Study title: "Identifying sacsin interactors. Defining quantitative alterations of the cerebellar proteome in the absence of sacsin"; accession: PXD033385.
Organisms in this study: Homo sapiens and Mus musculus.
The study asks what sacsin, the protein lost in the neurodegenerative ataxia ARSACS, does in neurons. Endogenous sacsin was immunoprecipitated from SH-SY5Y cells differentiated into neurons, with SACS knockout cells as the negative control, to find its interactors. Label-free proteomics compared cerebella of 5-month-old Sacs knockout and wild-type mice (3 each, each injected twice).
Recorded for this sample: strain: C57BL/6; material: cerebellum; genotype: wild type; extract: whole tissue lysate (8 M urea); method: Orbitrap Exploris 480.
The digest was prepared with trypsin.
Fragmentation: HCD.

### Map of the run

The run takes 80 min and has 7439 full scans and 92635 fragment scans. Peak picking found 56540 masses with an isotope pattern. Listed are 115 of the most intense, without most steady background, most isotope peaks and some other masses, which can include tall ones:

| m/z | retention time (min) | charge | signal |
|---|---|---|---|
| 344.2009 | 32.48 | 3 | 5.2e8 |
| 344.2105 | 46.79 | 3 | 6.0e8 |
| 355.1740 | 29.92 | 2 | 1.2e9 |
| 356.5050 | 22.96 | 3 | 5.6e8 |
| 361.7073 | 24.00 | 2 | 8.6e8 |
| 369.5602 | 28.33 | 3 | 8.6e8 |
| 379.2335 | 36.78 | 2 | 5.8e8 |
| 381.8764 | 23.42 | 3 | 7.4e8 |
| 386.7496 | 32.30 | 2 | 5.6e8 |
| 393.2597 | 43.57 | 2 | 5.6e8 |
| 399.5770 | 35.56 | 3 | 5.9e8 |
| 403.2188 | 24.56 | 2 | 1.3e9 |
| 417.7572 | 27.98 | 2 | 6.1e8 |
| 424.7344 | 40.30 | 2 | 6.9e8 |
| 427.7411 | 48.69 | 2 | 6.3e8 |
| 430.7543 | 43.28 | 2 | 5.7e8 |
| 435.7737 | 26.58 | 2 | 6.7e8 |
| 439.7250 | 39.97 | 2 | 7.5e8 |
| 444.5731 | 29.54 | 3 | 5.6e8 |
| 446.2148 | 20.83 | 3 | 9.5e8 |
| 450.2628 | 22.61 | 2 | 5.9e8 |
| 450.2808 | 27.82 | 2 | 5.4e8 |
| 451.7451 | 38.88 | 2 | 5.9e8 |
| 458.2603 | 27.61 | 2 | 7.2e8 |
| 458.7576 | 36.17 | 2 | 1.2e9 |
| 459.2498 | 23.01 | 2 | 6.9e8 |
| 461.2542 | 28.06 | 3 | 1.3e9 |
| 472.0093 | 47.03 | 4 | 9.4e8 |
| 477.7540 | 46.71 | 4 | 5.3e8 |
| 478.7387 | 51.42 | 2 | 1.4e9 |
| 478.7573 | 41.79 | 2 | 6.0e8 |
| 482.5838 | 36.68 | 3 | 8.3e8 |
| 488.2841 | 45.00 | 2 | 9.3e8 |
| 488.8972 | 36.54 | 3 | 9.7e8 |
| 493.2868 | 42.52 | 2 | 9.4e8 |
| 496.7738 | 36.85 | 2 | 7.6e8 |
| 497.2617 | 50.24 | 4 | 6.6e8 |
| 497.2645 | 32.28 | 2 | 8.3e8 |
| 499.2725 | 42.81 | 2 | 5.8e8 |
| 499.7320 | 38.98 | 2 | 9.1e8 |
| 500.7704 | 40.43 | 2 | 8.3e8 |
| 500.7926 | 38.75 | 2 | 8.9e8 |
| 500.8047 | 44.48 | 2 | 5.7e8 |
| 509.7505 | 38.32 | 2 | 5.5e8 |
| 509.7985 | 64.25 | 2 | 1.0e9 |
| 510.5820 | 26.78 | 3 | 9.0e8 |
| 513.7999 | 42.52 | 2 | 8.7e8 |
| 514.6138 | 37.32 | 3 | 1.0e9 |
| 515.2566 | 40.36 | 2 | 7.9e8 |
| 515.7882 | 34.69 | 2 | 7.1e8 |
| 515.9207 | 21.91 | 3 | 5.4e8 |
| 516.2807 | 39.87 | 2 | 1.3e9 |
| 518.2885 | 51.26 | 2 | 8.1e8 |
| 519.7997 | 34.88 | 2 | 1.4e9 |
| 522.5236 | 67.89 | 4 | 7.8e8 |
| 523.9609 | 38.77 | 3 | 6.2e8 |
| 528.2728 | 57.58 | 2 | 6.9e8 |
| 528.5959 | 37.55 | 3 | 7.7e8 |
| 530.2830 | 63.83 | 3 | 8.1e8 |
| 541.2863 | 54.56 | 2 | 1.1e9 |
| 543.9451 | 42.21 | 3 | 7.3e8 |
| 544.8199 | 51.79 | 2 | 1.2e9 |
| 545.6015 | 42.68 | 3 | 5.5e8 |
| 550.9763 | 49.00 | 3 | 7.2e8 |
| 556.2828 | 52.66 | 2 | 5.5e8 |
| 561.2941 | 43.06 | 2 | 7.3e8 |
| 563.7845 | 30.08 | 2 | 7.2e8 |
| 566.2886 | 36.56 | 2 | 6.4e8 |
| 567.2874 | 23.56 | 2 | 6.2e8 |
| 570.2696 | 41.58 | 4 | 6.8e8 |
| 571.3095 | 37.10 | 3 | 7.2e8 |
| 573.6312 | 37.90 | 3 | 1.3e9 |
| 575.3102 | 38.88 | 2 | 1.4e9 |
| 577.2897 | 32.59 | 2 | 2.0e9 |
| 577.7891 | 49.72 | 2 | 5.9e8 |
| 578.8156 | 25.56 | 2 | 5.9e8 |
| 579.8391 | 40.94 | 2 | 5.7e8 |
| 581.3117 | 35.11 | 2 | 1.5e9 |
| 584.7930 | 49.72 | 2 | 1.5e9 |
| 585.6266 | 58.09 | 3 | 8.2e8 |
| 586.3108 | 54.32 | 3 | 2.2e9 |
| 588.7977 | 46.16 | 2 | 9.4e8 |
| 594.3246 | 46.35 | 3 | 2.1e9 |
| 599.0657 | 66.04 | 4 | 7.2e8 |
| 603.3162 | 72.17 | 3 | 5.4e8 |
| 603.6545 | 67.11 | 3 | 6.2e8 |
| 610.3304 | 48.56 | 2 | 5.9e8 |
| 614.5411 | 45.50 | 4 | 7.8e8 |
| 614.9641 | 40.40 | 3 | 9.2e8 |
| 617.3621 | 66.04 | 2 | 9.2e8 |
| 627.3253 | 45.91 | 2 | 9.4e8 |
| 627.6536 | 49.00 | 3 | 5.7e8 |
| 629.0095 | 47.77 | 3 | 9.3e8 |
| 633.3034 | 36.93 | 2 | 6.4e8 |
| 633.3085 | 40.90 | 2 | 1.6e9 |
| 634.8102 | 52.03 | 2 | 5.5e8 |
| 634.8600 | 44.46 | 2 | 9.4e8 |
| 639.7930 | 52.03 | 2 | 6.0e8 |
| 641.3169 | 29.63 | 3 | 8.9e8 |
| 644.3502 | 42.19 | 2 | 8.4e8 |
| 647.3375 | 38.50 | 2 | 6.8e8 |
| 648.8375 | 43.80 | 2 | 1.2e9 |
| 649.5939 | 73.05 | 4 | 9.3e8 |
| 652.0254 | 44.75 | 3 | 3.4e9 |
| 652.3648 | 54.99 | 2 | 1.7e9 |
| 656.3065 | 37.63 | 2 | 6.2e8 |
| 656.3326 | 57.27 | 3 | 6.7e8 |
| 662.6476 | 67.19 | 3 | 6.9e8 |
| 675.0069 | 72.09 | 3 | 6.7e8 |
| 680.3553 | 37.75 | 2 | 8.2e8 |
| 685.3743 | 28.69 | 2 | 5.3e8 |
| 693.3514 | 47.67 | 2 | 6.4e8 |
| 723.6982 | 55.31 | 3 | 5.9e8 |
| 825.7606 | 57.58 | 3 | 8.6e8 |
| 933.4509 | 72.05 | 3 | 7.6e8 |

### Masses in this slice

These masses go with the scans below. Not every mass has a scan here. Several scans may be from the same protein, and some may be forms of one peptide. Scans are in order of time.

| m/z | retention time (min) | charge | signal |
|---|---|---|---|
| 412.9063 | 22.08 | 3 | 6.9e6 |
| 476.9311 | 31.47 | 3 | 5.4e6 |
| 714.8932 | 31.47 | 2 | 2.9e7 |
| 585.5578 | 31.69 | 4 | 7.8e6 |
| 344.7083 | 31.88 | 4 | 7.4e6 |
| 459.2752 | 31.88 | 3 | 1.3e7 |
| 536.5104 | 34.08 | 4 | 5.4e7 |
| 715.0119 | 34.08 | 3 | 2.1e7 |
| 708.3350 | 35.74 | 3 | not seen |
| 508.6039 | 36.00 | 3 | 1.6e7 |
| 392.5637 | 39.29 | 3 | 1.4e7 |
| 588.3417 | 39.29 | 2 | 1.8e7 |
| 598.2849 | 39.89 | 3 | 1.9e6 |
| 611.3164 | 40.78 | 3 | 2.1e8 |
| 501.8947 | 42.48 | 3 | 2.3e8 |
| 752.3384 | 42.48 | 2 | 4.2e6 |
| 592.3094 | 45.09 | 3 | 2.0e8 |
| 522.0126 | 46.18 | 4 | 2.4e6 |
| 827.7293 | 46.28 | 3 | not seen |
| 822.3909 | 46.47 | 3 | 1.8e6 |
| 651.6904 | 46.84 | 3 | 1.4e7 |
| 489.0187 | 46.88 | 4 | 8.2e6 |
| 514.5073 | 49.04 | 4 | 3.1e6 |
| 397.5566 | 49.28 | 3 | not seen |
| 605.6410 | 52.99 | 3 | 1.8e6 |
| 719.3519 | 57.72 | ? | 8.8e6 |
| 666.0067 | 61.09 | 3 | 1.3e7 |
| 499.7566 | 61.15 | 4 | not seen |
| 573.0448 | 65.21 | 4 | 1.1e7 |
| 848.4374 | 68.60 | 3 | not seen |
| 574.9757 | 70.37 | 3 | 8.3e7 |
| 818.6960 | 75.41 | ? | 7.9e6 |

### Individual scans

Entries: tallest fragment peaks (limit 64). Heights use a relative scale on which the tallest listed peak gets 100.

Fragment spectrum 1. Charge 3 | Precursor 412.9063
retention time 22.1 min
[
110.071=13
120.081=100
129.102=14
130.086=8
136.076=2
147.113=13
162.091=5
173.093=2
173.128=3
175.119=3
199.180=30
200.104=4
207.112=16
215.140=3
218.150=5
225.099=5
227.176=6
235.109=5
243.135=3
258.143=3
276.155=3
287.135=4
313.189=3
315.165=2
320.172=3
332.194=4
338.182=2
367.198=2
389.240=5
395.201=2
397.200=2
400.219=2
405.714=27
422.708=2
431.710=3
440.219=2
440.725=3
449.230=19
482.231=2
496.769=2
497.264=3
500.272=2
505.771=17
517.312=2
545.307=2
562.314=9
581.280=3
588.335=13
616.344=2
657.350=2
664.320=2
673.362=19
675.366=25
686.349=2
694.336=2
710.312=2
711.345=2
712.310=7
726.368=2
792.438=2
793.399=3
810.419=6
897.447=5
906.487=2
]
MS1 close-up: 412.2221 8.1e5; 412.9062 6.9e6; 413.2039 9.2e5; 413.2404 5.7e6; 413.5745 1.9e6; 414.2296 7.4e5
Annotated peaks: 110.071 [imm H], 129.102 [y1-H2O], 130.086 [y1-NH3], 147.113 [y1], 199.180 [a2], 218.150 [y2], 225.099 [internal SH], 227.176 [b2], 315.165 [y3-NH3], 320.172 [internal LSH-H2O], 332.194 [y3], 338.182 [internal LSH], 395.201 [internal LSHG], 397.200 [y8-NH3++], 405.714 [y8++], 449.230 [y9++], 496.769 [y10-H2O++], 497.264 [y10-NH3++], 505.771 [y10++], 545.307 [y5], 562.314 [y11++], 616.344 [y6], 673.362 [y7], 793.399 [y8-NH3], 810.419 [y8], 897.447 [y9]
What it could be:
1) LLLSHGANVNAK (0.99)
Source protein: Protein phosphatase 1 regulatory inhibitor subunit 16B (Ppp1r16b, Q8VHQ3)

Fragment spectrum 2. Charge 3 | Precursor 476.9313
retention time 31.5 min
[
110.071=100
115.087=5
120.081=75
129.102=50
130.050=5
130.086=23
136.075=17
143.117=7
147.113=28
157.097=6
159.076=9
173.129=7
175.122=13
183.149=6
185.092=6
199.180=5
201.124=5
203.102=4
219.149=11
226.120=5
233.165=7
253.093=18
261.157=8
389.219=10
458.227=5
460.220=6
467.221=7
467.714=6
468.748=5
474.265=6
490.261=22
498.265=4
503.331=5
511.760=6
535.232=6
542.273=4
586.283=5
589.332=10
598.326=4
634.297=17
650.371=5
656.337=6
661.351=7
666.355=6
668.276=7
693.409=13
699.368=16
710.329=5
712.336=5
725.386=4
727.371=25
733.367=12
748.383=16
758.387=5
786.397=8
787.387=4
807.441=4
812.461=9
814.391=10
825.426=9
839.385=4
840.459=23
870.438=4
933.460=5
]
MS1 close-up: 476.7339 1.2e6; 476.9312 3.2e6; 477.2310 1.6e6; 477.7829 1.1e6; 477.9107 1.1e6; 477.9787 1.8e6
Annotated peaks: 129.102 [y1-H2O], 130.050 [b1], 130.086 [y1-NH3], 147.113 [y1], 261.157 [y2], 389.219 [y4], 460.220 [b4], 490.261 [y5], 589.332 [y6], 650.371 [y13++], 656.337 [b6], 727.371 [b7], 812.461 [a8], 840.459 [b8]
What it could be:
1) [Acetyl]-SSSRPVALVTGANK (0.99)
Source protein: Carbonyl reductase [NADPH] 1 (Cbr1, P48758)

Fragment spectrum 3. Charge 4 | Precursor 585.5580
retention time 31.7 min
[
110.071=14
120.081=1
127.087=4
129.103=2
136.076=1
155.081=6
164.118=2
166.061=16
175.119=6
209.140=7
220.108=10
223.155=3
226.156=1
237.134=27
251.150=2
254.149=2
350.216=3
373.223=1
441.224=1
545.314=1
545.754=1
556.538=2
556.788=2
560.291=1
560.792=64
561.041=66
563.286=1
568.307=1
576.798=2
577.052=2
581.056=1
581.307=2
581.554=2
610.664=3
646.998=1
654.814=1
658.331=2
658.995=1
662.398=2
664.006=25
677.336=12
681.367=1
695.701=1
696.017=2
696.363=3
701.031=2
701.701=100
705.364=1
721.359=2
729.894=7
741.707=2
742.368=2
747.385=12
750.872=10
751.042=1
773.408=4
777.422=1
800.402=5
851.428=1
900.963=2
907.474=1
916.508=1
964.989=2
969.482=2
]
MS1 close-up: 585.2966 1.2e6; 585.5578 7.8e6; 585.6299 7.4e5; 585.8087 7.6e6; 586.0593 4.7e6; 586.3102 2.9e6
Annotated peaks: 110.071 [imm H], 120.081 [imm F], 127.087 [internal PG-CO], 155.081 [internal PG], 175.119 [y1], 209.140 [a2], 223.155 [internal HL-CO], 237.134 [b2], 251.150 [internal HL], 350.216 [b3], 441.224 [b7++], 545.314 [y9++], 560.792 [y19++++], 561.041 [y19++++ isotope], 581.056 [p-H2O++++], 581.307 [p-NH3++++], 581.554 [p-NH3++++ isotope], 610.664 [y16+++], 662.398 [y5], 664.006 [y17+++], 681.367 [y12++], 701.701 [y18+++], 729.894 [y13++], 747.385 [y19+++], 773.408 [y14++], 777.422 [y6], 969.482 [b17++]
What it could be:
1) VHLC[Carbamidomethyl]QRSPGSQGVRDFIVQR (0.99)
Source protein: NADH dehydrogenase [ubiquinone] 1 alpha subcomplex subunit 2 (Ndufa2, Q9CQ75)

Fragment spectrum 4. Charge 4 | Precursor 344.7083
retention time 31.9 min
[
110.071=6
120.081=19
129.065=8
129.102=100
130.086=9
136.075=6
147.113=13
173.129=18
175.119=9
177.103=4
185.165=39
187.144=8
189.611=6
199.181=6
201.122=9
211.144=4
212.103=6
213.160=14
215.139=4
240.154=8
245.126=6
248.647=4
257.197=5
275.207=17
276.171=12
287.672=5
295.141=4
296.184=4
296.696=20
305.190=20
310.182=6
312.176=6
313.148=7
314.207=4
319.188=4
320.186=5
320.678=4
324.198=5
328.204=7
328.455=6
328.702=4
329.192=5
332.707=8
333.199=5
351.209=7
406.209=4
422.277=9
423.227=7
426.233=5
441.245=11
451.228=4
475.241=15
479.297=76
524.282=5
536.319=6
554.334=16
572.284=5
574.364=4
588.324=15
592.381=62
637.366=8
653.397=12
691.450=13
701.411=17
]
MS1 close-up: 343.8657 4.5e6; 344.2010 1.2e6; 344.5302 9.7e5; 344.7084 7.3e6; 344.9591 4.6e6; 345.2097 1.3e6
Annotated peaks: 120.081 [imm F], 129.102 [y1-H2O], 130.086 [y1-NH3], 147.113 [y1], 240.154 [y4++], 257.197 [y2-H2O], 275.207 [y2], 295.141 [internal PNT-H2O], 296.696 [y5++], 313.148 [internal PNT], 314.207 [internal TLV], 422.277 [y3], 426.233 [internal PNTL], 441.245 [internal KPNT], 479.297 [y4], 572.284 [b5], 592.381 [y5], 691.450 [y6]
What it could be:
1) MKPNTLVLGFKK (0.99)
Source protein: Solute carrier family 12 member 2 (Slc12a2, P55012)

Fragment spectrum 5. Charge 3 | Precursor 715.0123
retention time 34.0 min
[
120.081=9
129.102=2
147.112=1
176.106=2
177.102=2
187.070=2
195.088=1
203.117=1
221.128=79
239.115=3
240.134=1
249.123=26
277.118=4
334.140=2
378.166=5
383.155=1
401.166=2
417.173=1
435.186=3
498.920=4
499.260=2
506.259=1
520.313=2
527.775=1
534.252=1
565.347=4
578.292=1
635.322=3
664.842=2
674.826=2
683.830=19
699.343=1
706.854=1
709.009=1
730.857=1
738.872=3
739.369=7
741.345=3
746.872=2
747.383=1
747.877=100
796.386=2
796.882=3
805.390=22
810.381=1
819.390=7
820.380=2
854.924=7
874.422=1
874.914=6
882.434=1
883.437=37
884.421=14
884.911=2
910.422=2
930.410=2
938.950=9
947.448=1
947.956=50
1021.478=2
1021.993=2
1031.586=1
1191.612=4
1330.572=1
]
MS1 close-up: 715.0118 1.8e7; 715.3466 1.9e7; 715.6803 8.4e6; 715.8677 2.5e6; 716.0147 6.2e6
Annotated peaks: 120.081 [imm F], 129.102 [y1-H2O], 147.112 [y1], 187.070 [internal EG], 221.128 [a2], 249.123 [b2], 277.118 [internal FE], 334.140 [internal FEG], 378.166 [b3], 401.166 [internal EGVD], 417.173 [b4-H2O], 435.186 [b4], 506.259 [a5], 527.775 [y8++], 534.252 [b5], 565.347 [y4], 635.322 [y10++], 699.343 [y11++], 709.009 [p-H2O+++], 738.872 [y12-H2O++], 739.369 [y12-NH3++], 747.877 [y12++], 796.386 [y13-H2O++], 796.882 [y13-NH3++], 805.390 [y13++], 854.924 [y14++], 874.422 [y15-H2O++], 874.914 [y15-NH3++], 883.437 [y15++], 938.950 [y16-H2O++], 947.956 [y16++], 1021.478 [y17++]
What it could be:
1) TFEGVDPQNTSMRDVYRK (0.99)
Source protein: Rab GDP dissociation inhibitor alpha (Gdi1, P50396)

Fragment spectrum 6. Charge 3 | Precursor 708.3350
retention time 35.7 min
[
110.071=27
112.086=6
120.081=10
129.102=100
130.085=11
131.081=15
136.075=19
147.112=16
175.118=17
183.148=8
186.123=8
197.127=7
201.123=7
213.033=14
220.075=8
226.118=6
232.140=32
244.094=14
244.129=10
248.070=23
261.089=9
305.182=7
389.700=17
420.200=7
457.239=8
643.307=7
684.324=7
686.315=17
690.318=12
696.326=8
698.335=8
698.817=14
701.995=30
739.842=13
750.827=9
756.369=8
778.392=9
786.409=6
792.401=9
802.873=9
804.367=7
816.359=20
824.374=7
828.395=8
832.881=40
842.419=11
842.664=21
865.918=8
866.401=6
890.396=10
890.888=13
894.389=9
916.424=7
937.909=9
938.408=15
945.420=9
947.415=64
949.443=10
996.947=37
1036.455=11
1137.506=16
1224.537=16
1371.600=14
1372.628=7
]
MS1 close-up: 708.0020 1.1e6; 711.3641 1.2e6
Annotated peaks: 110.071 [imm H], 112.086 [imm R-NH3], 120.081 [imm F], 136.075 [imm Y], 175.118 [y1], 232.140 [y2], 389.700 [y6++], 457.239 [b4], 643.307 [b6], 701.995 [p-NH3+++], 739.842 [y11++], 778.392 [y6], 804.367 [y12++], 824.374 [y13-NH3++], 832.881 [y13++], 890.396 [y14++], 938.408 [y15-H2O++], 945.420 [b15++], 947.415 [y15++], 996.947 [y16++]
What it could be:
1) KVNDGEWYHVDFQRDGR as its M+2 isotope (0.99)
Source protein: Neurexin-1 (Nrxn1, Q9CS84)

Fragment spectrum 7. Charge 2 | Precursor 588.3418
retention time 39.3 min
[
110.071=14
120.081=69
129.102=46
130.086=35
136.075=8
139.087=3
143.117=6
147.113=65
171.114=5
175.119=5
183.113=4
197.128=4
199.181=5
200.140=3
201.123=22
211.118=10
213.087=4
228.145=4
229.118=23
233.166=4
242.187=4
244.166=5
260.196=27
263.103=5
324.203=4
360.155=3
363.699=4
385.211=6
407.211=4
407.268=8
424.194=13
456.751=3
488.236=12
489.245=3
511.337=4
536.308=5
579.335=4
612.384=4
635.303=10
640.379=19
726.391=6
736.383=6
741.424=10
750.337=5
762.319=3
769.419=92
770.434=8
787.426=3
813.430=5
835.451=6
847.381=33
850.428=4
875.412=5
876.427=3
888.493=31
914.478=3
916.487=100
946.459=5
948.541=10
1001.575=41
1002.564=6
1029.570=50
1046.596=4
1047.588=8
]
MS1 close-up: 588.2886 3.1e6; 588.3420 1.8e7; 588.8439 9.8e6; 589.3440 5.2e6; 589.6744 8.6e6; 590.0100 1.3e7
Annotated peaks: 120.081 [imm F], 129.102 [y1-H2O], 130.086 [y1-NH3], 143.117 [internal VA-CO], 147.113 [y1], 171.114 [internal VA], 211.118 [b2-NH3], 228.145 [b2], 242.187 [y2-H2O], 260.196 [y2], 324.203 [b3-NH3], 385.211 [b7++], 407.268 [y3], 511.337 [b5], 536.308 [y4], 579.335 [p-H2O++], 612.384 [a6], 640.379 [b6], 736.383 [y6], 741.424 [a7], 769.419 [b7], 835.451 [y7], 888.493 [a8], 916.487 [b8], 948.541 [y8], 1001.575 [a9], 1029.570 [b9]
What it could be:
1) ARIVAEEFLK (0.99)
Source protein: Actin-related protein 2/3 complex subunit 4 (Arpc4, P59999)

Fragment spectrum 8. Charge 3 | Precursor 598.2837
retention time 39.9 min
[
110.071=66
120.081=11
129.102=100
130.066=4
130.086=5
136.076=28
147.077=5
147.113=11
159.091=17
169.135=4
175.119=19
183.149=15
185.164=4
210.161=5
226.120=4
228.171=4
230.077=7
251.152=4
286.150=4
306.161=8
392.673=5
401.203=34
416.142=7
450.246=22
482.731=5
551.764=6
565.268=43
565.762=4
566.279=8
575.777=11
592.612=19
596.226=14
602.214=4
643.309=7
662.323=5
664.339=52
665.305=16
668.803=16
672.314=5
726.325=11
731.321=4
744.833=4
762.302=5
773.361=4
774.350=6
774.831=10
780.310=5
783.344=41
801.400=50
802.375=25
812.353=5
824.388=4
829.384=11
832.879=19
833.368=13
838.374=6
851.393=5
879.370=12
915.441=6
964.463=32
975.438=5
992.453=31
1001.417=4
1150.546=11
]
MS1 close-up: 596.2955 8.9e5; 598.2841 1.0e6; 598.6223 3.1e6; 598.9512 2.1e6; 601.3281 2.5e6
Annotated peaks: 110.071 [imm H], 120.081 [imm F], 136.076 [imm Y], 159.091 [imm W], 175.119 [y1], 210.161 [b2-H2O], 228.171 [b2], 230.077 [internal ND], 286.150 [y2-NH3], 401.203 [y6++], 416.142 [internal NDGE], 450.246 [y3], 482.731 [y7++], 565.268 [y4], 575.777 [y8++], 592.612 [p-NH3+++], 643.309 [b6], 664.339 [y5], 668.803 [y10++], 672.314 [b11++], 726.325 [y11++], 774.350 [y12-H2O++], 774.831 [y12-NH3++], 783.344 [y12++], 801.400 [y6], 812.353 [b7-NH3], 829.384 [b7], 832.879 [y13++], 964.463 [y7], 975.438 [b8-NH3], 992.453 [b8], 1150.546 [y8]
What it could be:
1) KVNDGEWYHVDFQR (0.99)
Source protein: Neurexin-1 (Nrxn1, Q9CS84)

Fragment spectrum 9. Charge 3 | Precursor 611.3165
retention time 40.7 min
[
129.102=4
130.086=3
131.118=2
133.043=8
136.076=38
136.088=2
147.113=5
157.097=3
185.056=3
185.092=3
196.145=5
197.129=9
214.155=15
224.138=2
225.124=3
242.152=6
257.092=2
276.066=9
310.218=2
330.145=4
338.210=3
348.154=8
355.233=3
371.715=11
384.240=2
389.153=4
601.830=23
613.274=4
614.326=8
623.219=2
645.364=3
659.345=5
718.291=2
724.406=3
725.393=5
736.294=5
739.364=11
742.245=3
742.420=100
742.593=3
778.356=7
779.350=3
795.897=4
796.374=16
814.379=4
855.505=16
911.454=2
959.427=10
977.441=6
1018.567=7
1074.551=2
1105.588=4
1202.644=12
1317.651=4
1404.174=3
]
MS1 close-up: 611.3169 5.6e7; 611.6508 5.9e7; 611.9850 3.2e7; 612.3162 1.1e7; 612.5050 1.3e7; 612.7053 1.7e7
Annotated peaks: 129.102 [y1-H2O], 130.086 [y1-NH3], 133.043 [imm C(cam)], 136.076 [imm Y], 147.113 [y1], 157.097 [internal PS-CO], 185.092 [internal PS], 214.155 [a2], 224.138 [b2-H2O], 225.124 [b2-NH3], 242.152 [b2], 276.066 [internal C[Carbamidomethyl]D], 330.145 [internal PSY-H2O], 338.210 [b3-NH3], 348.154 [internal PSY], 355.233 [b3], 371.715 [y6++], 601.830 [y10++], 613.274 [b5-NH3], 645.364 [y5], 659.345 [y11++], 724.406 [y6-H2O], 725.393 [y6-NH3], 739.364 [y12++], 742.420 [y6], 795.897 [y13++], 796.374 [b7-H2O], 814.379 [b7], 855.505 [y7], 959.427 [b8-H2O], 977.441 [b8], 1018.567 [y8], 1105.588 [y9], 1202.644 [y10]
What it could be:
1) QLIC[Carbamidomethyl]DPSYIPDRVQK (0.99)
Source protein: Rab GDP dissociation inhibitor alpha (Gdi1, P50396)

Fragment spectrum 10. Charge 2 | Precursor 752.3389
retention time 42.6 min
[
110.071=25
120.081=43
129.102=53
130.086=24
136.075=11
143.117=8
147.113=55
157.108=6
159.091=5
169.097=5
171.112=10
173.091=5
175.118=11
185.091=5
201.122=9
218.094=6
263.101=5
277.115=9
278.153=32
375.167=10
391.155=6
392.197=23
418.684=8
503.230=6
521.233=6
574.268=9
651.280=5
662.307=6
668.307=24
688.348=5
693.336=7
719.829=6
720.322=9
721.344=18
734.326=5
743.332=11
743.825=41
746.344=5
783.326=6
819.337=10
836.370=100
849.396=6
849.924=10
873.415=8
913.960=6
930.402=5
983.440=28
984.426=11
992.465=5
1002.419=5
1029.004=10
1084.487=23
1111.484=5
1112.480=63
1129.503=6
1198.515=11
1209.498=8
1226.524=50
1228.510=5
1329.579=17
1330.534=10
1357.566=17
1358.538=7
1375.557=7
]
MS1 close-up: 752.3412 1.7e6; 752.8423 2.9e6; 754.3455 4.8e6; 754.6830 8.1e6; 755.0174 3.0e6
Annotated peaks: 120.081 [imm F], 129.102 [y1-H2O], 130.086 [y1-NH3], 147.113 [y1], 263.101 [internal FD], 277.115 [internal FE], 278.153 [y2], 375.167 [y3-NH3], 392.197 [y3], 503.230 [y4-H2O], 521.233 [y4], 651.280 [y5-NH3], 668.307 [y5], 721.344 [b7], 743.332 [p-H2O++], 743.825 [p-NH3++], 783.326 [y6], 819.337 [b8-NH3], 836.370 [b8], 930.402 [y7], 983.440 [b9], 1084.487 [a10], 1112.480 [b10], 1198.515 [y11-H2O], 1209.498 [b11-NH3], 1226.524 [b11], 1330.534 [y12-NH3], 1357.566 [b12]
What it could be:
1) RMAGSAFDFENMK (0.99)
Source protein: Rab GDP dissociation inhibitor alpha (Gdi1, P50396)

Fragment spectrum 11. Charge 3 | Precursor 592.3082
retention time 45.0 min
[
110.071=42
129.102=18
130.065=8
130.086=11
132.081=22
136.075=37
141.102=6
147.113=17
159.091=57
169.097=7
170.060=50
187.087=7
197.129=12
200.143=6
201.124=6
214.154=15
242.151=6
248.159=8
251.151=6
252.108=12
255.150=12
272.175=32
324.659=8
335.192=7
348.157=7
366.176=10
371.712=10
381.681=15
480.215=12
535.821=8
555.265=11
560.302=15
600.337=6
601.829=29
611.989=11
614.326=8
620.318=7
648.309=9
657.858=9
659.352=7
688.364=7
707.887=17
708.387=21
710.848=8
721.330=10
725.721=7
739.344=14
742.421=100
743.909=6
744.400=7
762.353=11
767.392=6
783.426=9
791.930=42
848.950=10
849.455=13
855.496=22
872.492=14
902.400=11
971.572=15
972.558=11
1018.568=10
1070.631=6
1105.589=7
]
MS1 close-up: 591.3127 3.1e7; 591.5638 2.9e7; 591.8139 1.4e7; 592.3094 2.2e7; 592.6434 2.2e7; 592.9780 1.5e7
Relative to scan 9, the neutral mass is about 57.02 Da lighter. Recurring here: that scan's y1, y6, y6++, y7, y8, y9, y10++ and y11++. Moved by the same mass, divided by the ion's charge: scan 9's y12++ to 710.848, y13++ to 767.392.
Annotated peaks: 129.102 [y1-H2O], 130.086 [y1-NH3], 136.075 [imm Y], 147.113 [y1], 214.154 [a2], 242.151 [b2], 348.157 [internal PSY], 371.712 [y6++], 555.265 [b5-H2O], 601.829 [y10++], 659.352 [y11++], 710.848 [y12++], 739.344 [b7-H2O], 742.421 [y6], 767.392 [y13++], 855.496 [y7], 902.400 [b8-H2O], 1018.568 [y8], 1105.589 [y9]
What it could be:
1) QLICDPSYIPDRVQK (0.99)
Source protein: Rab GDP dissociation inhibitor alpha (Gdi1, P50396)

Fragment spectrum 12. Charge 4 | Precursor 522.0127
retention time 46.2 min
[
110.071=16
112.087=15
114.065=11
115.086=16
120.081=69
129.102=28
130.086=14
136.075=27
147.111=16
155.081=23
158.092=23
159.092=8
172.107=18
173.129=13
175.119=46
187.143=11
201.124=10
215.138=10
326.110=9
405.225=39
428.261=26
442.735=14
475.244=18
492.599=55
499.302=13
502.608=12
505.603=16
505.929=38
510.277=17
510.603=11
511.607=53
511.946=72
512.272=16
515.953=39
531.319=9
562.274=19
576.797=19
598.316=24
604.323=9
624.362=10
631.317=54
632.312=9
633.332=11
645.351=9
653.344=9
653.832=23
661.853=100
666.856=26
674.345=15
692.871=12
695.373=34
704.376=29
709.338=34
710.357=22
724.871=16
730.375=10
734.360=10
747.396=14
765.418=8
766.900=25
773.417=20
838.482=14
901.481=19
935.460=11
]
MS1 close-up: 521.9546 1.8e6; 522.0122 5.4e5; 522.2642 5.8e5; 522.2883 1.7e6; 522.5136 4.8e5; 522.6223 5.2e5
Annotated peaks: 112.087 [imm R-NH3], 120.081 [imm F], 129.102 [y1-H2O], 130.086 [y1-NH3], 147.111 [y1], 405.225 [b3], 442.735 [y7-NH3++], 499.302 [y4-NH3], 598.316 [y9++], 631.317 [b5], 653.344 [y10-H2O++], 653.832 [y10-NH3++], 773.417 [y6], 901.481 [y7]
What it could be:
1) RTFPEMQFFQQENVRK (0.90)
Source protein: TBC1 domain family member 5 (Tbc1d5, Q80XQ2)

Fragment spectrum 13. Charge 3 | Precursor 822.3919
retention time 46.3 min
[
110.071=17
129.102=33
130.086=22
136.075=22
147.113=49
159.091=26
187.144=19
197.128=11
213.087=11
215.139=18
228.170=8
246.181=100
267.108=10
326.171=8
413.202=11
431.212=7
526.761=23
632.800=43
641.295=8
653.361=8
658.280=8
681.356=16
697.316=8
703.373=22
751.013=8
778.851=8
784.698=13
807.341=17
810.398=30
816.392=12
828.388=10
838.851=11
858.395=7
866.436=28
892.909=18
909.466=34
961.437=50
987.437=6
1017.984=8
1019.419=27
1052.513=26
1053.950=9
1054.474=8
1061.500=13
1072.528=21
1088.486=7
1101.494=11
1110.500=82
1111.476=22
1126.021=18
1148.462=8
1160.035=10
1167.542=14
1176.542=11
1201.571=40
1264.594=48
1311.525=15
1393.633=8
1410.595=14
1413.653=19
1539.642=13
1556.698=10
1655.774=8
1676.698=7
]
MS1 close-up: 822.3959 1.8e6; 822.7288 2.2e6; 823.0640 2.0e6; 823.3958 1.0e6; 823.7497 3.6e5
Annotated peaks: 110.071 [imm H], 129.102 [y1-H2O], 130.086 [y1-NH3], 136.075 [imm Y], 147.113 [y1], 159.091 [imm W], 187.144 [a2], 197.128 [b2-H2O], 213.087 [internal PD], 215.139 [b2], 228.170 [y2-H2O], 246.181 [y2], 267.108 [internal HE], 326.171 [b3-H2O], 413.202 [b4-H2O], 431.212 [b4], 526.761 [y8++], 632.800 [y10++], 653.361 [a6], 681.356 [b6], 697.316 [y11++], 703.373 [y6], 751.013 [y18+++], 778.851 [y12++], 784.698 [y19+++], 810.398 [b7], 816.392 [p-H2O+++], 828.388 [y13++], 866.436 [y7], 892.909 [y14++], 909.466 [b8], 961.437 [y15++], 1017.984 [y16++], 1052.513 [y8], 1061.500 [y17++], 1072.528 [b9], 1101.494 [b18-H2O++], 1110.500 [b18++], 1126.021 [y18++], 1160.035 [b19++], 1167.542 [y9], 1176.542 [y19++], 1201.571 [b10], 1264.594 [y10], 1393.633 [y11], 1413.653 [b12], 1556.698 [y12], 1655.774 [y13]
What it could be:
1) LTESLHEVYEPDWYGREDVK (0.99)
Source protein: Amphiphysin (Amph, Q7TQF7)

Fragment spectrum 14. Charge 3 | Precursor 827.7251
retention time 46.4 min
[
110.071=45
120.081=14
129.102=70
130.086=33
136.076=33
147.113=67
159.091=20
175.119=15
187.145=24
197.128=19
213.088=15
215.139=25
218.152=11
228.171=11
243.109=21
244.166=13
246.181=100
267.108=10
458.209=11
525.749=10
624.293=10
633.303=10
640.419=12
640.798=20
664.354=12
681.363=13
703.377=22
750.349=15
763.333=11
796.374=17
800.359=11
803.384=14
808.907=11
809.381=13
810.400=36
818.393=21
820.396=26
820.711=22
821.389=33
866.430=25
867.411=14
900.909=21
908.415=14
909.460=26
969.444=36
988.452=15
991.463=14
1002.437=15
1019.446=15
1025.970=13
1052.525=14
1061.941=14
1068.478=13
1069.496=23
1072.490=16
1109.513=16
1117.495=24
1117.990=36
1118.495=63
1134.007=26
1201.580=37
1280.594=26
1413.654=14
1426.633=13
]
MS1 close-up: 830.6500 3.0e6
Annotated peaks: 110.071 [imm H], 129.102 [y1-H2O], 130.086 [y1-NH3], 136.076 [imm Y], 147.113 [y1], 159.091 [imm W], 187.145 [a2], 197.128 [b2-H2O], 215.139 [b2], 228.171 [y2-H2O], 246.181 [y2], 267.108 [internal HE], 640.798 [y10++], 681.363 [b6], 703.377 [y6], 810.400 [b7], 866.430 [y7], 900.909 [y14++], 909.460 [b8], 969.444 [y15++], 1025.970 [y16++], 1052.525 [y8], 1069.496 [y17++], 1118.495 [b18++], 1134.007 [y18++], 1201.580 [b10], 1280.594 [y10]
What it could be:
1) LTESLHEVYEP[Oxidation]DWYGREDVK (0.50)
2) LTESLHEVYEPDW[Oxidation]YGREDVK (0.25)
3) another sequence or form (0.25)
The fragments leave the site open.
Source protein: Amphiphysin (Amph, Q7TQF7), if the peptide is right

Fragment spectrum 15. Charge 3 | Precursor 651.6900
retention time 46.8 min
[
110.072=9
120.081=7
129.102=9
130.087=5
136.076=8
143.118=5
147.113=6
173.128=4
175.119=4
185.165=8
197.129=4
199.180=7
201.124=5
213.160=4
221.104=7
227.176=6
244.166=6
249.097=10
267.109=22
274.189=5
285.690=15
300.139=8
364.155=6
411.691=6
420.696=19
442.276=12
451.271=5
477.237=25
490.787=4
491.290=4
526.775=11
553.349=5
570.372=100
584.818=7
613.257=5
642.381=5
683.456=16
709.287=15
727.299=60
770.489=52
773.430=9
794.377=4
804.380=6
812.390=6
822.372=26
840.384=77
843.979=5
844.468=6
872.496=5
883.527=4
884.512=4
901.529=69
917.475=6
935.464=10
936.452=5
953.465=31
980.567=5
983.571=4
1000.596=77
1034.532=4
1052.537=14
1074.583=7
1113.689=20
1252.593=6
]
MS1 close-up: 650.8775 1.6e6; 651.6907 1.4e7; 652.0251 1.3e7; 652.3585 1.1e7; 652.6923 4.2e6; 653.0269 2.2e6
Annotated peaks: 110.072 [imm H], 129.102 [y1-H2O], 130.087 [y1-NH3], 147.113 [y1], 173.128 [internal SL-CO], 185.165 [internal IV-CO], 197.129 [internal PV], 199.180 [internal II-CO], 201.124 [internal SL], 213.160 [internal IV], 227.176 [internal II], 249.097 [b2-H2O], 267.109 [b2], 285.690 [y5++], 364.155 [b7++], 411.691 [b8-H2O++], 420.696 [b8++], 451.271 [y8++], 477.237 [b9++], 526.775 [b10++], 553.349 [y5-NH3], 570.372 [y5], 613.257 [b6], 683.456 [y6], 709.287 [b7-H2O], 727.299 [b7], 770.489 [y7], 812.390 [a8], 822.372 [b8-H2O], 840.384 [b8], 843.979 [y16++], 901.529 [y8], 935.464 [b9-H2O], 953.465 [b9], 983.571 [y9-NH3], 1000.596 [y9], 1034.532 [b10-H2O], 1052.537 [b10], 1113.689 [y10], 1252.593 [b12-H2O]
What it could be:
1) EHSSTANIIVMSLPVARK (0.99)
Source protein: Solute carrier family 12 member 2 (Slc12a2, P55012)

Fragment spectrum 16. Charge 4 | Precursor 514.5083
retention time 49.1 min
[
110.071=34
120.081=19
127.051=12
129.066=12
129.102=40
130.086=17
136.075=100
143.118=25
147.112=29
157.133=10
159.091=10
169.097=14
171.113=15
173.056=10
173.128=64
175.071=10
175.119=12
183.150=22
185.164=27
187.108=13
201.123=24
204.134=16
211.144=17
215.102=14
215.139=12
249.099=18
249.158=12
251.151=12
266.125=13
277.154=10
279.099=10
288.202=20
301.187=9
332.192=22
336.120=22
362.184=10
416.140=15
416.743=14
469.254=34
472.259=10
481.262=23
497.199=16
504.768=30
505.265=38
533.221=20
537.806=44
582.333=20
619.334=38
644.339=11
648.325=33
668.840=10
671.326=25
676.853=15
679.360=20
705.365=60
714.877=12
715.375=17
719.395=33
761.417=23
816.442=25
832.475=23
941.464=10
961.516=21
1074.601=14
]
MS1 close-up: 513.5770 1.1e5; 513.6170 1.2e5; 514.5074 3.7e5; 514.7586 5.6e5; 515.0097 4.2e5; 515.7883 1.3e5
Annotated peaks: 110.071 [imm H], 129.102 [y1-H2O], 130.086 [y1-NH3], 136.075 [imm Y], 143.118 [internal GL-CO], 147.112 [y1], 171.113 [internal GL], 173.056 [internal GD], 175.071 [internal SS], 187.108 [a2], 204.134 [y2], 215.102 [b2], 249.158 [internal YL-CO], 251.151 [internal LH], 266.125 [internal HQ], 277.154 [internal YL], 279.099 [internal DY], 332.192 [y3], 336.120 [internal GDY], 416.743 [y7++], 469.254 [y4], 472.259 [y8-H2O++], 481.262 [y8++], 533.221 [b6], 537.806 [y9++], 582.333 [y5], 619.334 [y10++], 676.853 [y11++], 705.365 [y12++], 719.395 [y6], 832.475 [y7], 961.516 [y8], 1074.601 [y9]
What it could be:
1) VDSSSGLGDYLELHIHQGK (0.99)
Source protein: Neurexin-1 (Nrxn1, Q9CS84)

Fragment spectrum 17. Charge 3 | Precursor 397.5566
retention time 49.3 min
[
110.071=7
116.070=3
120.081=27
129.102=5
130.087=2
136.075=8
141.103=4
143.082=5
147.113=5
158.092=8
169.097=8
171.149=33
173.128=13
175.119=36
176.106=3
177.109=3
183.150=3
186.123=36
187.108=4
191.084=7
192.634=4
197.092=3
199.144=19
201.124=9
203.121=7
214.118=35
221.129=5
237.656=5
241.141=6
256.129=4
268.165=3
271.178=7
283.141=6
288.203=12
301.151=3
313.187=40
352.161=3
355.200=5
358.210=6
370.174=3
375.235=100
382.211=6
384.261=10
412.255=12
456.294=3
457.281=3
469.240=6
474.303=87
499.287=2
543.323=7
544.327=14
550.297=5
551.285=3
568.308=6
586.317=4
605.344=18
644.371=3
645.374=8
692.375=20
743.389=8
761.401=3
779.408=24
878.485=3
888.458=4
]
Annotated peaks: 158.092 [y1-NH3], 169.097 [internal VS-H2O], 171.149 [a2], 173.128 [internal SL-CO], 175.119 [y1], 186.123 [internal VN-CO], 187.108 [internal VS], 199.144 [b2], 201.124 [internal SL], 214.118 [internal VN], 237.656 [y4++], 271.178 [y2-NH3], 283.141 [internal NVS-H2O], 288.203 [y2], 301.151 [internal NVS], 313.187 [b3], 358.210 [y3-NH3], 375.235 [y3], 384.261 [a4], 412.255 [b4], 456.294 [y4-H2O], 457.281 [y4-NH3], 474.303 [y4], 499.287 [b5], 568.308 [b6-H2O], 586.317 [b6], 605.344 [y5], 692.375 [y6], 761.401 [y7-H2O], 779.408 [y7]
What it could be:
1) VVNVSSMVSLR (0.99)
Source protein: Carbonyl reductase [NADPH] 1 (Cbr1, P48758)

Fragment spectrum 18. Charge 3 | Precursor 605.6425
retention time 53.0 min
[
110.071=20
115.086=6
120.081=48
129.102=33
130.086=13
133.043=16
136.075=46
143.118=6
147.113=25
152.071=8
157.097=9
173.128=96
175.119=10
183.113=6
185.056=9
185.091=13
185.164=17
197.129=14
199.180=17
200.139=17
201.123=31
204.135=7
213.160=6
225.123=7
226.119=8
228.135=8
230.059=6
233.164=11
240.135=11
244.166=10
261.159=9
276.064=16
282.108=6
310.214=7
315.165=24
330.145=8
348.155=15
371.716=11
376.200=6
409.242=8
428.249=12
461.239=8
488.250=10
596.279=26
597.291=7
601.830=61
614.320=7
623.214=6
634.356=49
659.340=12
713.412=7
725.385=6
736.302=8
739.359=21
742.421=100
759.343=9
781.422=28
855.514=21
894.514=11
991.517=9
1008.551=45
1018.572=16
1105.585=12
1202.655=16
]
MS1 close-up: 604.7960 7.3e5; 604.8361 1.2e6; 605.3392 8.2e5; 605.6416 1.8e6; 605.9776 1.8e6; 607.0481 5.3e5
Compared with scan 9, this peptide measures about 17.02 Da lighter. Recurring here: that scan's y6++, y7, y8, y9, y10, y10++, y11++ and y12++. Shifted by that mass: scan 9's b2 to 225.123.
Annotated peaks: 129.102 [y1-H2O], 130.086 [y1-NH3], 133.043 [imm C(cam)], 136.075 [imm Y], 147.113 [y1], 197.129 [a2], 225.123 [b2], 310.214 [a3], 330.145 [internal PSY-H2O], 348.155 [internal PSY], 371.716 [y6++], 428.249 [y7++], 461.239 [internal PSYI], 601.830 [y10++], 659.340 [y11++], 725.385 [y6-NH3], 739.359 [y12++], 742.421 [y6], 855.514 [y7], 1018.572 [y8], 1105.585 [y9], 1202.655 [y10]
What it could be:
1) [Gln->pyro-Glu]-QLIC[Carbamidomethyl]DPSYIPDRVQK (0.99)
Source protein: Rab GDP dissociation inhibitor alpha (Gdi1, P50396)

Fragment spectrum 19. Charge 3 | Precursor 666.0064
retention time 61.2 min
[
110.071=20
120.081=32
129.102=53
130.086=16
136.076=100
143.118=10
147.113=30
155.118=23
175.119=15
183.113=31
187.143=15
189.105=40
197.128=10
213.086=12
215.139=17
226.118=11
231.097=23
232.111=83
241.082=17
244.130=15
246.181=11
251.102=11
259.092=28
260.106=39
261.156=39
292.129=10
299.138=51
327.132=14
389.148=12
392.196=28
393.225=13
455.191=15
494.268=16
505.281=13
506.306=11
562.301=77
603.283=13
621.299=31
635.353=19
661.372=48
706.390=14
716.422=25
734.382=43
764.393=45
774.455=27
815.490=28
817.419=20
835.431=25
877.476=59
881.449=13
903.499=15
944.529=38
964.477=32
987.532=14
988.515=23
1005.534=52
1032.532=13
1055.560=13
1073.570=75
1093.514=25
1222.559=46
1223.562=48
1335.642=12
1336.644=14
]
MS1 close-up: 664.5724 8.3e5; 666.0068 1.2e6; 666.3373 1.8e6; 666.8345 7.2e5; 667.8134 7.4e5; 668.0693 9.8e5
Annotated peaks: 120.081 [imm F], 129.102 [y1-H2O], 130.086 [y1-NH3], 147.113 [y1], 244.130 [y2-NH3], 261.156 [y2], 392.196 [y3], 505.281 [y4], 562.301 [y5], 603.283 [b5-H2O], 621.299 [b5], 661.372 [y6], 706.390 [a6], 734.382 [b6], 774.455 [y7], 817.419 [b7-H2O], 835.431 [b7], 903.499 [y8], 964.477 [b8], 1032.532 [y9], 1093.514 [b9], 1222.559 [b10], 1223.562 [b10 isotope], 1335.642 [b11], 1336.644 [b11 isotope]
What it could be:
1) FRSETITEEELVGLMNK (0.99)
Source protein: Carbonyl reductase [NADPH] 1 (Cbr1, P48758)

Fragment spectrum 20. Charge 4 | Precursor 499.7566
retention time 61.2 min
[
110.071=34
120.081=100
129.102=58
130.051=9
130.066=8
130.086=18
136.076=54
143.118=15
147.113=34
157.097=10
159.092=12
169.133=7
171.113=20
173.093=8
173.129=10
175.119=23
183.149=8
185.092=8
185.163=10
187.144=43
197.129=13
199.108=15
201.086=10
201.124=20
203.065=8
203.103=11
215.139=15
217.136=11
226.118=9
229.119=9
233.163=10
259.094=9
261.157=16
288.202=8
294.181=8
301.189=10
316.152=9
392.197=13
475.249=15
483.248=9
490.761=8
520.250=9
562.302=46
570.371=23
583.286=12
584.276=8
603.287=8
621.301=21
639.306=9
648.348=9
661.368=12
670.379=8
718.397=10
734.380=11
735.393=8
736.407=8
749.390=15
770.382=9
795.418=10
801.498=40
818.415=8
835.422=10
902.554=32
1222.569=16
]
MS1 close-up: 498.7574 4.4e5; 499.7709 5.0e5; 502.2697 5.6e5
The same neutral mass as scan 19, in a different charge state and at about the same time. Shared peaks include scan 19's b6, b7, b10, y1, y2, y3, y5 and y6.
Annotated peaks: 120.081 [imm F], 129.102 [y1-H2O], 130.086 [y1-NH3], 147.113 [y1], 261.157 [y2], 392.197 [y3], 520.250 [b4], 562.302 [y5], 603.287 [b5-H2O], 621.301 [b5], 661.368 [y6], 734.380 [b6], 818.415 [b7-NH3], 835.422 [b7], 1222.569 [b10]
What it could be:
1) FRSETITEEELVGLMNK (0.99)
Source protein: Carbonyl reductase [NADPH] 1 (Cbr1, P48758)

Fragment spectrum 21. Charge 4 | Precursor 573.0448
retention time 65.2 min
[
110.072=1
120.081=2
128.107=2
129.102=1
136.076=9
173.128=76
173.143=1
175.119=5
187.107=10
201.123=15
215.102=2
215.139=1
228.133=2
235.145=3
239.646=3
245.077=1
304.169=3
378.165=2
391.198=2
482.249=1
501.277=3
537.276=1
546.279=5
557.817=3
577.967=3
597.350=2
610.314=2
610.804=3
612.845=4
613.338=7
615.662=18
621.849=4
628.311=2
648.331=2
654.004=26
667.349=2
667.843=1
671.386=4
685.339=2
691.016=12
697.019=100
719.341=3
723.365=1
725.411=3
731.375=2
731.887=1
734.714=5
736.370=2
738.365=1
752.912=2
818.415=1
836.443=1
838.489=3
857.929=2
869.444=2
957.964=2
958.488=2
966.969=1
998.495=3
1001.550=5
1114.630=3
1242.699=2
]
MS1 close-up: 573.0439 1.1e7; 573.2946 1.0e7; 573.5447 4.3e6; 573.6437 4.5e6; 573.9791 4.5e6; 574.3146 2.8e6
Annotated peaks: 120.081 [imm F], 173.128 [a2], 175.119 [y1], 201.123 [b2], 228.133 [internal LN], 239.646 [y3++], 245.077 [internal ED], 304.169 [y4++], 482.249 [y7++], 537.276 [y8-H2O++], 546.279 [y8++], 577.967 [y13+++], 610.804 [y9++], 615.662 [y14+++], 654.004 [y15+++], 667.349 [y10++], 697.019 [y16+++], 719.341 [y5-NH3], 731.375 [y11++], 734.714 [y17+++], 736.370 [y5], 818.415 [y6-NH3], 857.929 [y13-NH3++]
What it could be:
1) SLEDLNRQLEQQVEEFRR (0.99)
Source protein: Apolipoprotein A-IV (Apoa4, P06728)

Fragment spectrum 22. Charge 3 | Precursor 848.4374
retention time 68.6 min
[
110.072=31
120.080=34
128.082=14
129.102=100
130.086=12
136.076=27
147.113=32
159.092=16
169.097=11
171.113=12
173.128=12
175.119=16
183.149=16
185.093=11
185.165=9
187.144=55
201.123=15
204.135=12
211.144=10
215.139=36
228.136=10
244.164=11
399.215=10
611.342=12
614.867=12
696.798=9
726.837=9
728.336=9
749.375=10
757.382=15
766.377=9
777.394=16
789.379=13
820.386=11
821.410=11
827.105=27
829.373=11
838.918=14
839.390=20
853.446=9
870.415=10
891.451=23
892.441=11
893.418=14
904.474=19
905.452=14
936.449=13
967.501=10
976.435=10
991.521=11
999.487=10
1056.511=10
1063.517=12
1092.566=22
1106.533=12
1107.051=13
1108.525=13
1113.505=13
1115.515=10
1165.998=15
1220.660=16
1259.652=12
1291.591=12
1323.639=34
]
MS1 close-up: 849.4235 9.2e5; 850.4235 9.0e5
Annotated peaks: 129.102 [y1-H2O], 130.086 [y1-NH3], 136.076 [imm Y], 147.113 [y1], 204.135 [y2], 827.105 [p-CH4SO+++], 904.474 [b7], 991.521 [b8], 1092.566 [b9], 1113.505 [y9], 1220.660 [b10], 1259.652 [y11-CH4SO], 1323.639 [y11]
What it could be:
1) RIQTYLESTKPIIDLYEEM[Oxidation]GK (0.90)
Source protein: UMP-CMP kinase (Cmpk1, Q9DBP5)

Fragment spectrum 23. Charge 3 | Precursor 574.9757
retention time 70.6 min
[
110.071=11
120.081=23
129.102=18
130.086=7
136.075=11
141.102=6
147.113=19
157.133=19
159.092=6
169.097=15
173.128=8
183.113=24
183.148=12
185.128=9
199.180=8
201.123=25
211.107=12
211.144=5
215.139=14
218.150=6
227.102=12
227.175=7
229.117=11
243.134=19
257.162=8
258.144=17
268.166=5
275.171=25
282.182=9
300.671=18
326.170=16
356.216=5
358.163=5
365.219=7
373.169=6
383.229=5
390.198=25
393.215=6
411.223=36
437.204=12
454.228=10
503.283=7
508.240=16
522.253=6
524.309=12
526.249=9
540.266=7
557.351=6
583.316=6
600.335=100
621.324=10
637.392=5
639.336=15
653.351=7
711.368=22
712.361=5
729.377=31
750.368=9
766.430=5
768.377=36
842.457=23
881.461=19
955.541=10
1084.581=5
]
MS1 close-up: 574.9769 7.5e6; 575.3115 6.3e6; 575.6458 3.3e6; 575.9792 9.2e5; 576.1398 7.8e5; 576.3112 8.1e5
Annotated peaks: 129.102 [y1-H2O], 130.086 [y1-NH3], 141.102 [internal PA-CO], 147.113 [y1], 157.133 [internal AL-CO], 169.097 [internal PA], 183.148 [internal PI-CO], 185.128 [internal AL], 199.180 [internal LL-CO], 201.123 [a2], 211.107 [b2-H2O], 211.144 [internal PI], 215.139 [internal LE-CO], 227.102 [internal EP], 227.175 [internal LL], 229.117 [b2], 243.134 [internal LE], 257.162 [y2-H2O], 258.144 [y2-NH3], 275.171 [y2], 282.182 [internal PAL], 300.671 [y5++], 326.170 [internal VEP], 356.216 [internal LEL], 358.163 [b3], 373.169 [y3-NH3], 390.198 [y3], 411.223 [internal EPAL], 437.204 [b4-H2O], 454.228 [internal PIDQ], 503.283 [y4], 508.240 [b5-H2O], 524.309 [internal PALEL], 526.249 [b5], 583.316 [y5-NH3], 600.335 [y5], 621.324 [b6-H2O], 637.392 [internal PALELL], 639.336 [b6], 711.368 [y6-H2O], 729.377 [y6], 750.368 [b7-H2O], 768.377 [b7], 842.457 [y7], 881.461 [b8], 955.541 [y8], 1084.581 [y9]
What it could be:
1) EVEPALELLEPIDQK (0.99)
Source protein: Rab GDP dissociation inhibitor alpha (Gdi1, P50396)

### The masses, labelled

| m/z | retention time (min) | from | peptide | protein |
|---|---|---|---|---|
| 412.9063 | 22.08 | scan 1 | LLLSHGANVNAK | Ppp1r16b |
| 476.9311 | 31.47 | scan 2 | [Acetyl]-SSSRPVALVTGANK | Cbr1 |
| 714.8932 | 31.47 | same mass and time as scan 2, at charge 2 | [Acetyl]-SSSRPVALVTGANK | Cbr1 |
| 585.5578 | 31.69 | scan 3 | VHLC[Carbamidomethyl]QRSPGSQGVRDFIVQR | Ndufa2 |
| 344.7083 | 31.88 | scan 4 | MKPNTLVLGFKK | Slc12a2 |
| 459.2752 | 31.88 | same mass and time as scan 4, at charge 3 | MKPNTLVLGFKK | Slc12a2 |
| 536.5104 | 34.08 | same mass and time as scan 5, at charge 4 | TFEGVDPQNTSMRDVYRK | Gdi1 |
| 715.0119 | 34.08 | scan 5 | TFEGVDPQNTSMRDVYRK | Gdi1 |
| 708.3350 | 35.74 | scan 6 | KVNDGEWYHVDFQRDGR as its M+2 isotope | Nrxn1 |
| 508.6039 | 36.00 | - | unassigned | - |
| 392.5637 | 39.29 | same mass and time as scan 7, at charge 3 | ARIVAEEFLK | Arpc4 |
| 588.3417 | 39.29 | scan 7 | ARIVAEEFLK | Arpc4 |
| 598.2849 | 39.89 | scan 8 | KVNDGEWYHVDFQR | Nrxn1 |
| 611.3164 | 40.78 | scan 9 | QLIC[Carbamidomethyl]DPSYIPDRVQK | Gdi1 |
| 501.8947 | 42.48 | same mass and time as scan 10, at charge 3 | RMAGSAFDFENMK | Gdi1 |
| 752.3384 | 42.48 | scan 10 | RMAGSAFDFENMK | Gdi1 |
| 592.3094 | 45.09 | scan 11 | QLICDPSYIPDRVQK | Gdi1 |
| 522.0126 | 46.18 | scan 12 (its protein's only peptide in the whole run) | RTFPEMQFFQQENVRK | Tbc1d5 (rests on one peptide) |
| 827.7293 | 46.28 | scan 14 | LTESLHEVYEP[Oxidation]DWYGREDVK (only a guess) | Amph, if the peptide is right |
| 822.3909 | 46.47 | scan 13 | LTESLHEVYEPDWYGREDVK | Amph |
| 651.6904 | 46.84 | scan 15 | EHSSTANIIVMSLPVARK | Slc12a2 |
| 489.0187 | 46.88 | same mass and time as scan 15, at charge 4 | EHSSTANIIVMSLPVARK | Slc12a2 |
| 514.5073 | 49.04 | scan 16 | VDSSSGLGDYLELHIHQGK | Nrxn1 |
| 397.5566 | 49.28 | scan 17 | VVNVSSMVSLR | Cbr1 |
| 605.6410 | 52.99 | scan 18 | [Gln->pyro-Glu]-QLIC[Carbamidomethyl]DPSYIPDRVQK | Gdi1 |
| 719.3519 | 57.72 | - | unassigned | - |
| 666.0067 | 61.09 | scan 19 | FRSETITEEELVGLMNK | Cbr1 |
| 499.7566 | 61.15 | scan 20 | FRSETITEEELVGLMNK | Cbr1 |
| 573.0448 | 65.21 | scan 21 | SLEDLNRQLEQQVEEFRR | Apoa4 |
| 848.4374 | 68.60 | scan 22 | RIQTYLESTKPIIDLYEEM[Oxidation]GK | Cmpk1 |
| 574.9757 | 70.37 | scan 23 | EVEPALELLEPIDQK | Gdi1 |
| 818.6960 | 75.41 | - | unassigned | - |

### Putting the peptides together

- Scans 2, 17, 19 and 20: 3 peptides of Carbonyl reductase [NADPH] 1 (Cbr1, P48758). These scans cover residues 2-15, 135-145 and 158-174 of its 277 residues.
- Scans 4 and 15: 2 peptides of Solute carrier family 12 member 2 (Slc12a2, P55012). These scans cover residues 872-883 and 1151-1168 of its 1205 residues.
- Scans 5, 9, 10, 11, 18 and 23: 4 peptides of Rab GDP dissociation inhibitor alpha (Gdi1, P50396). These scans cover residues 157-174, 279-293, 365-379 and 423-435 of its 447 residues.
- Scans 6, 8 and 16: 3 peptides of Neurexin-1 (Nrxn1, Q9CS84). These scans cover residues 576-592 and 1175-1193 of its 1514 residues.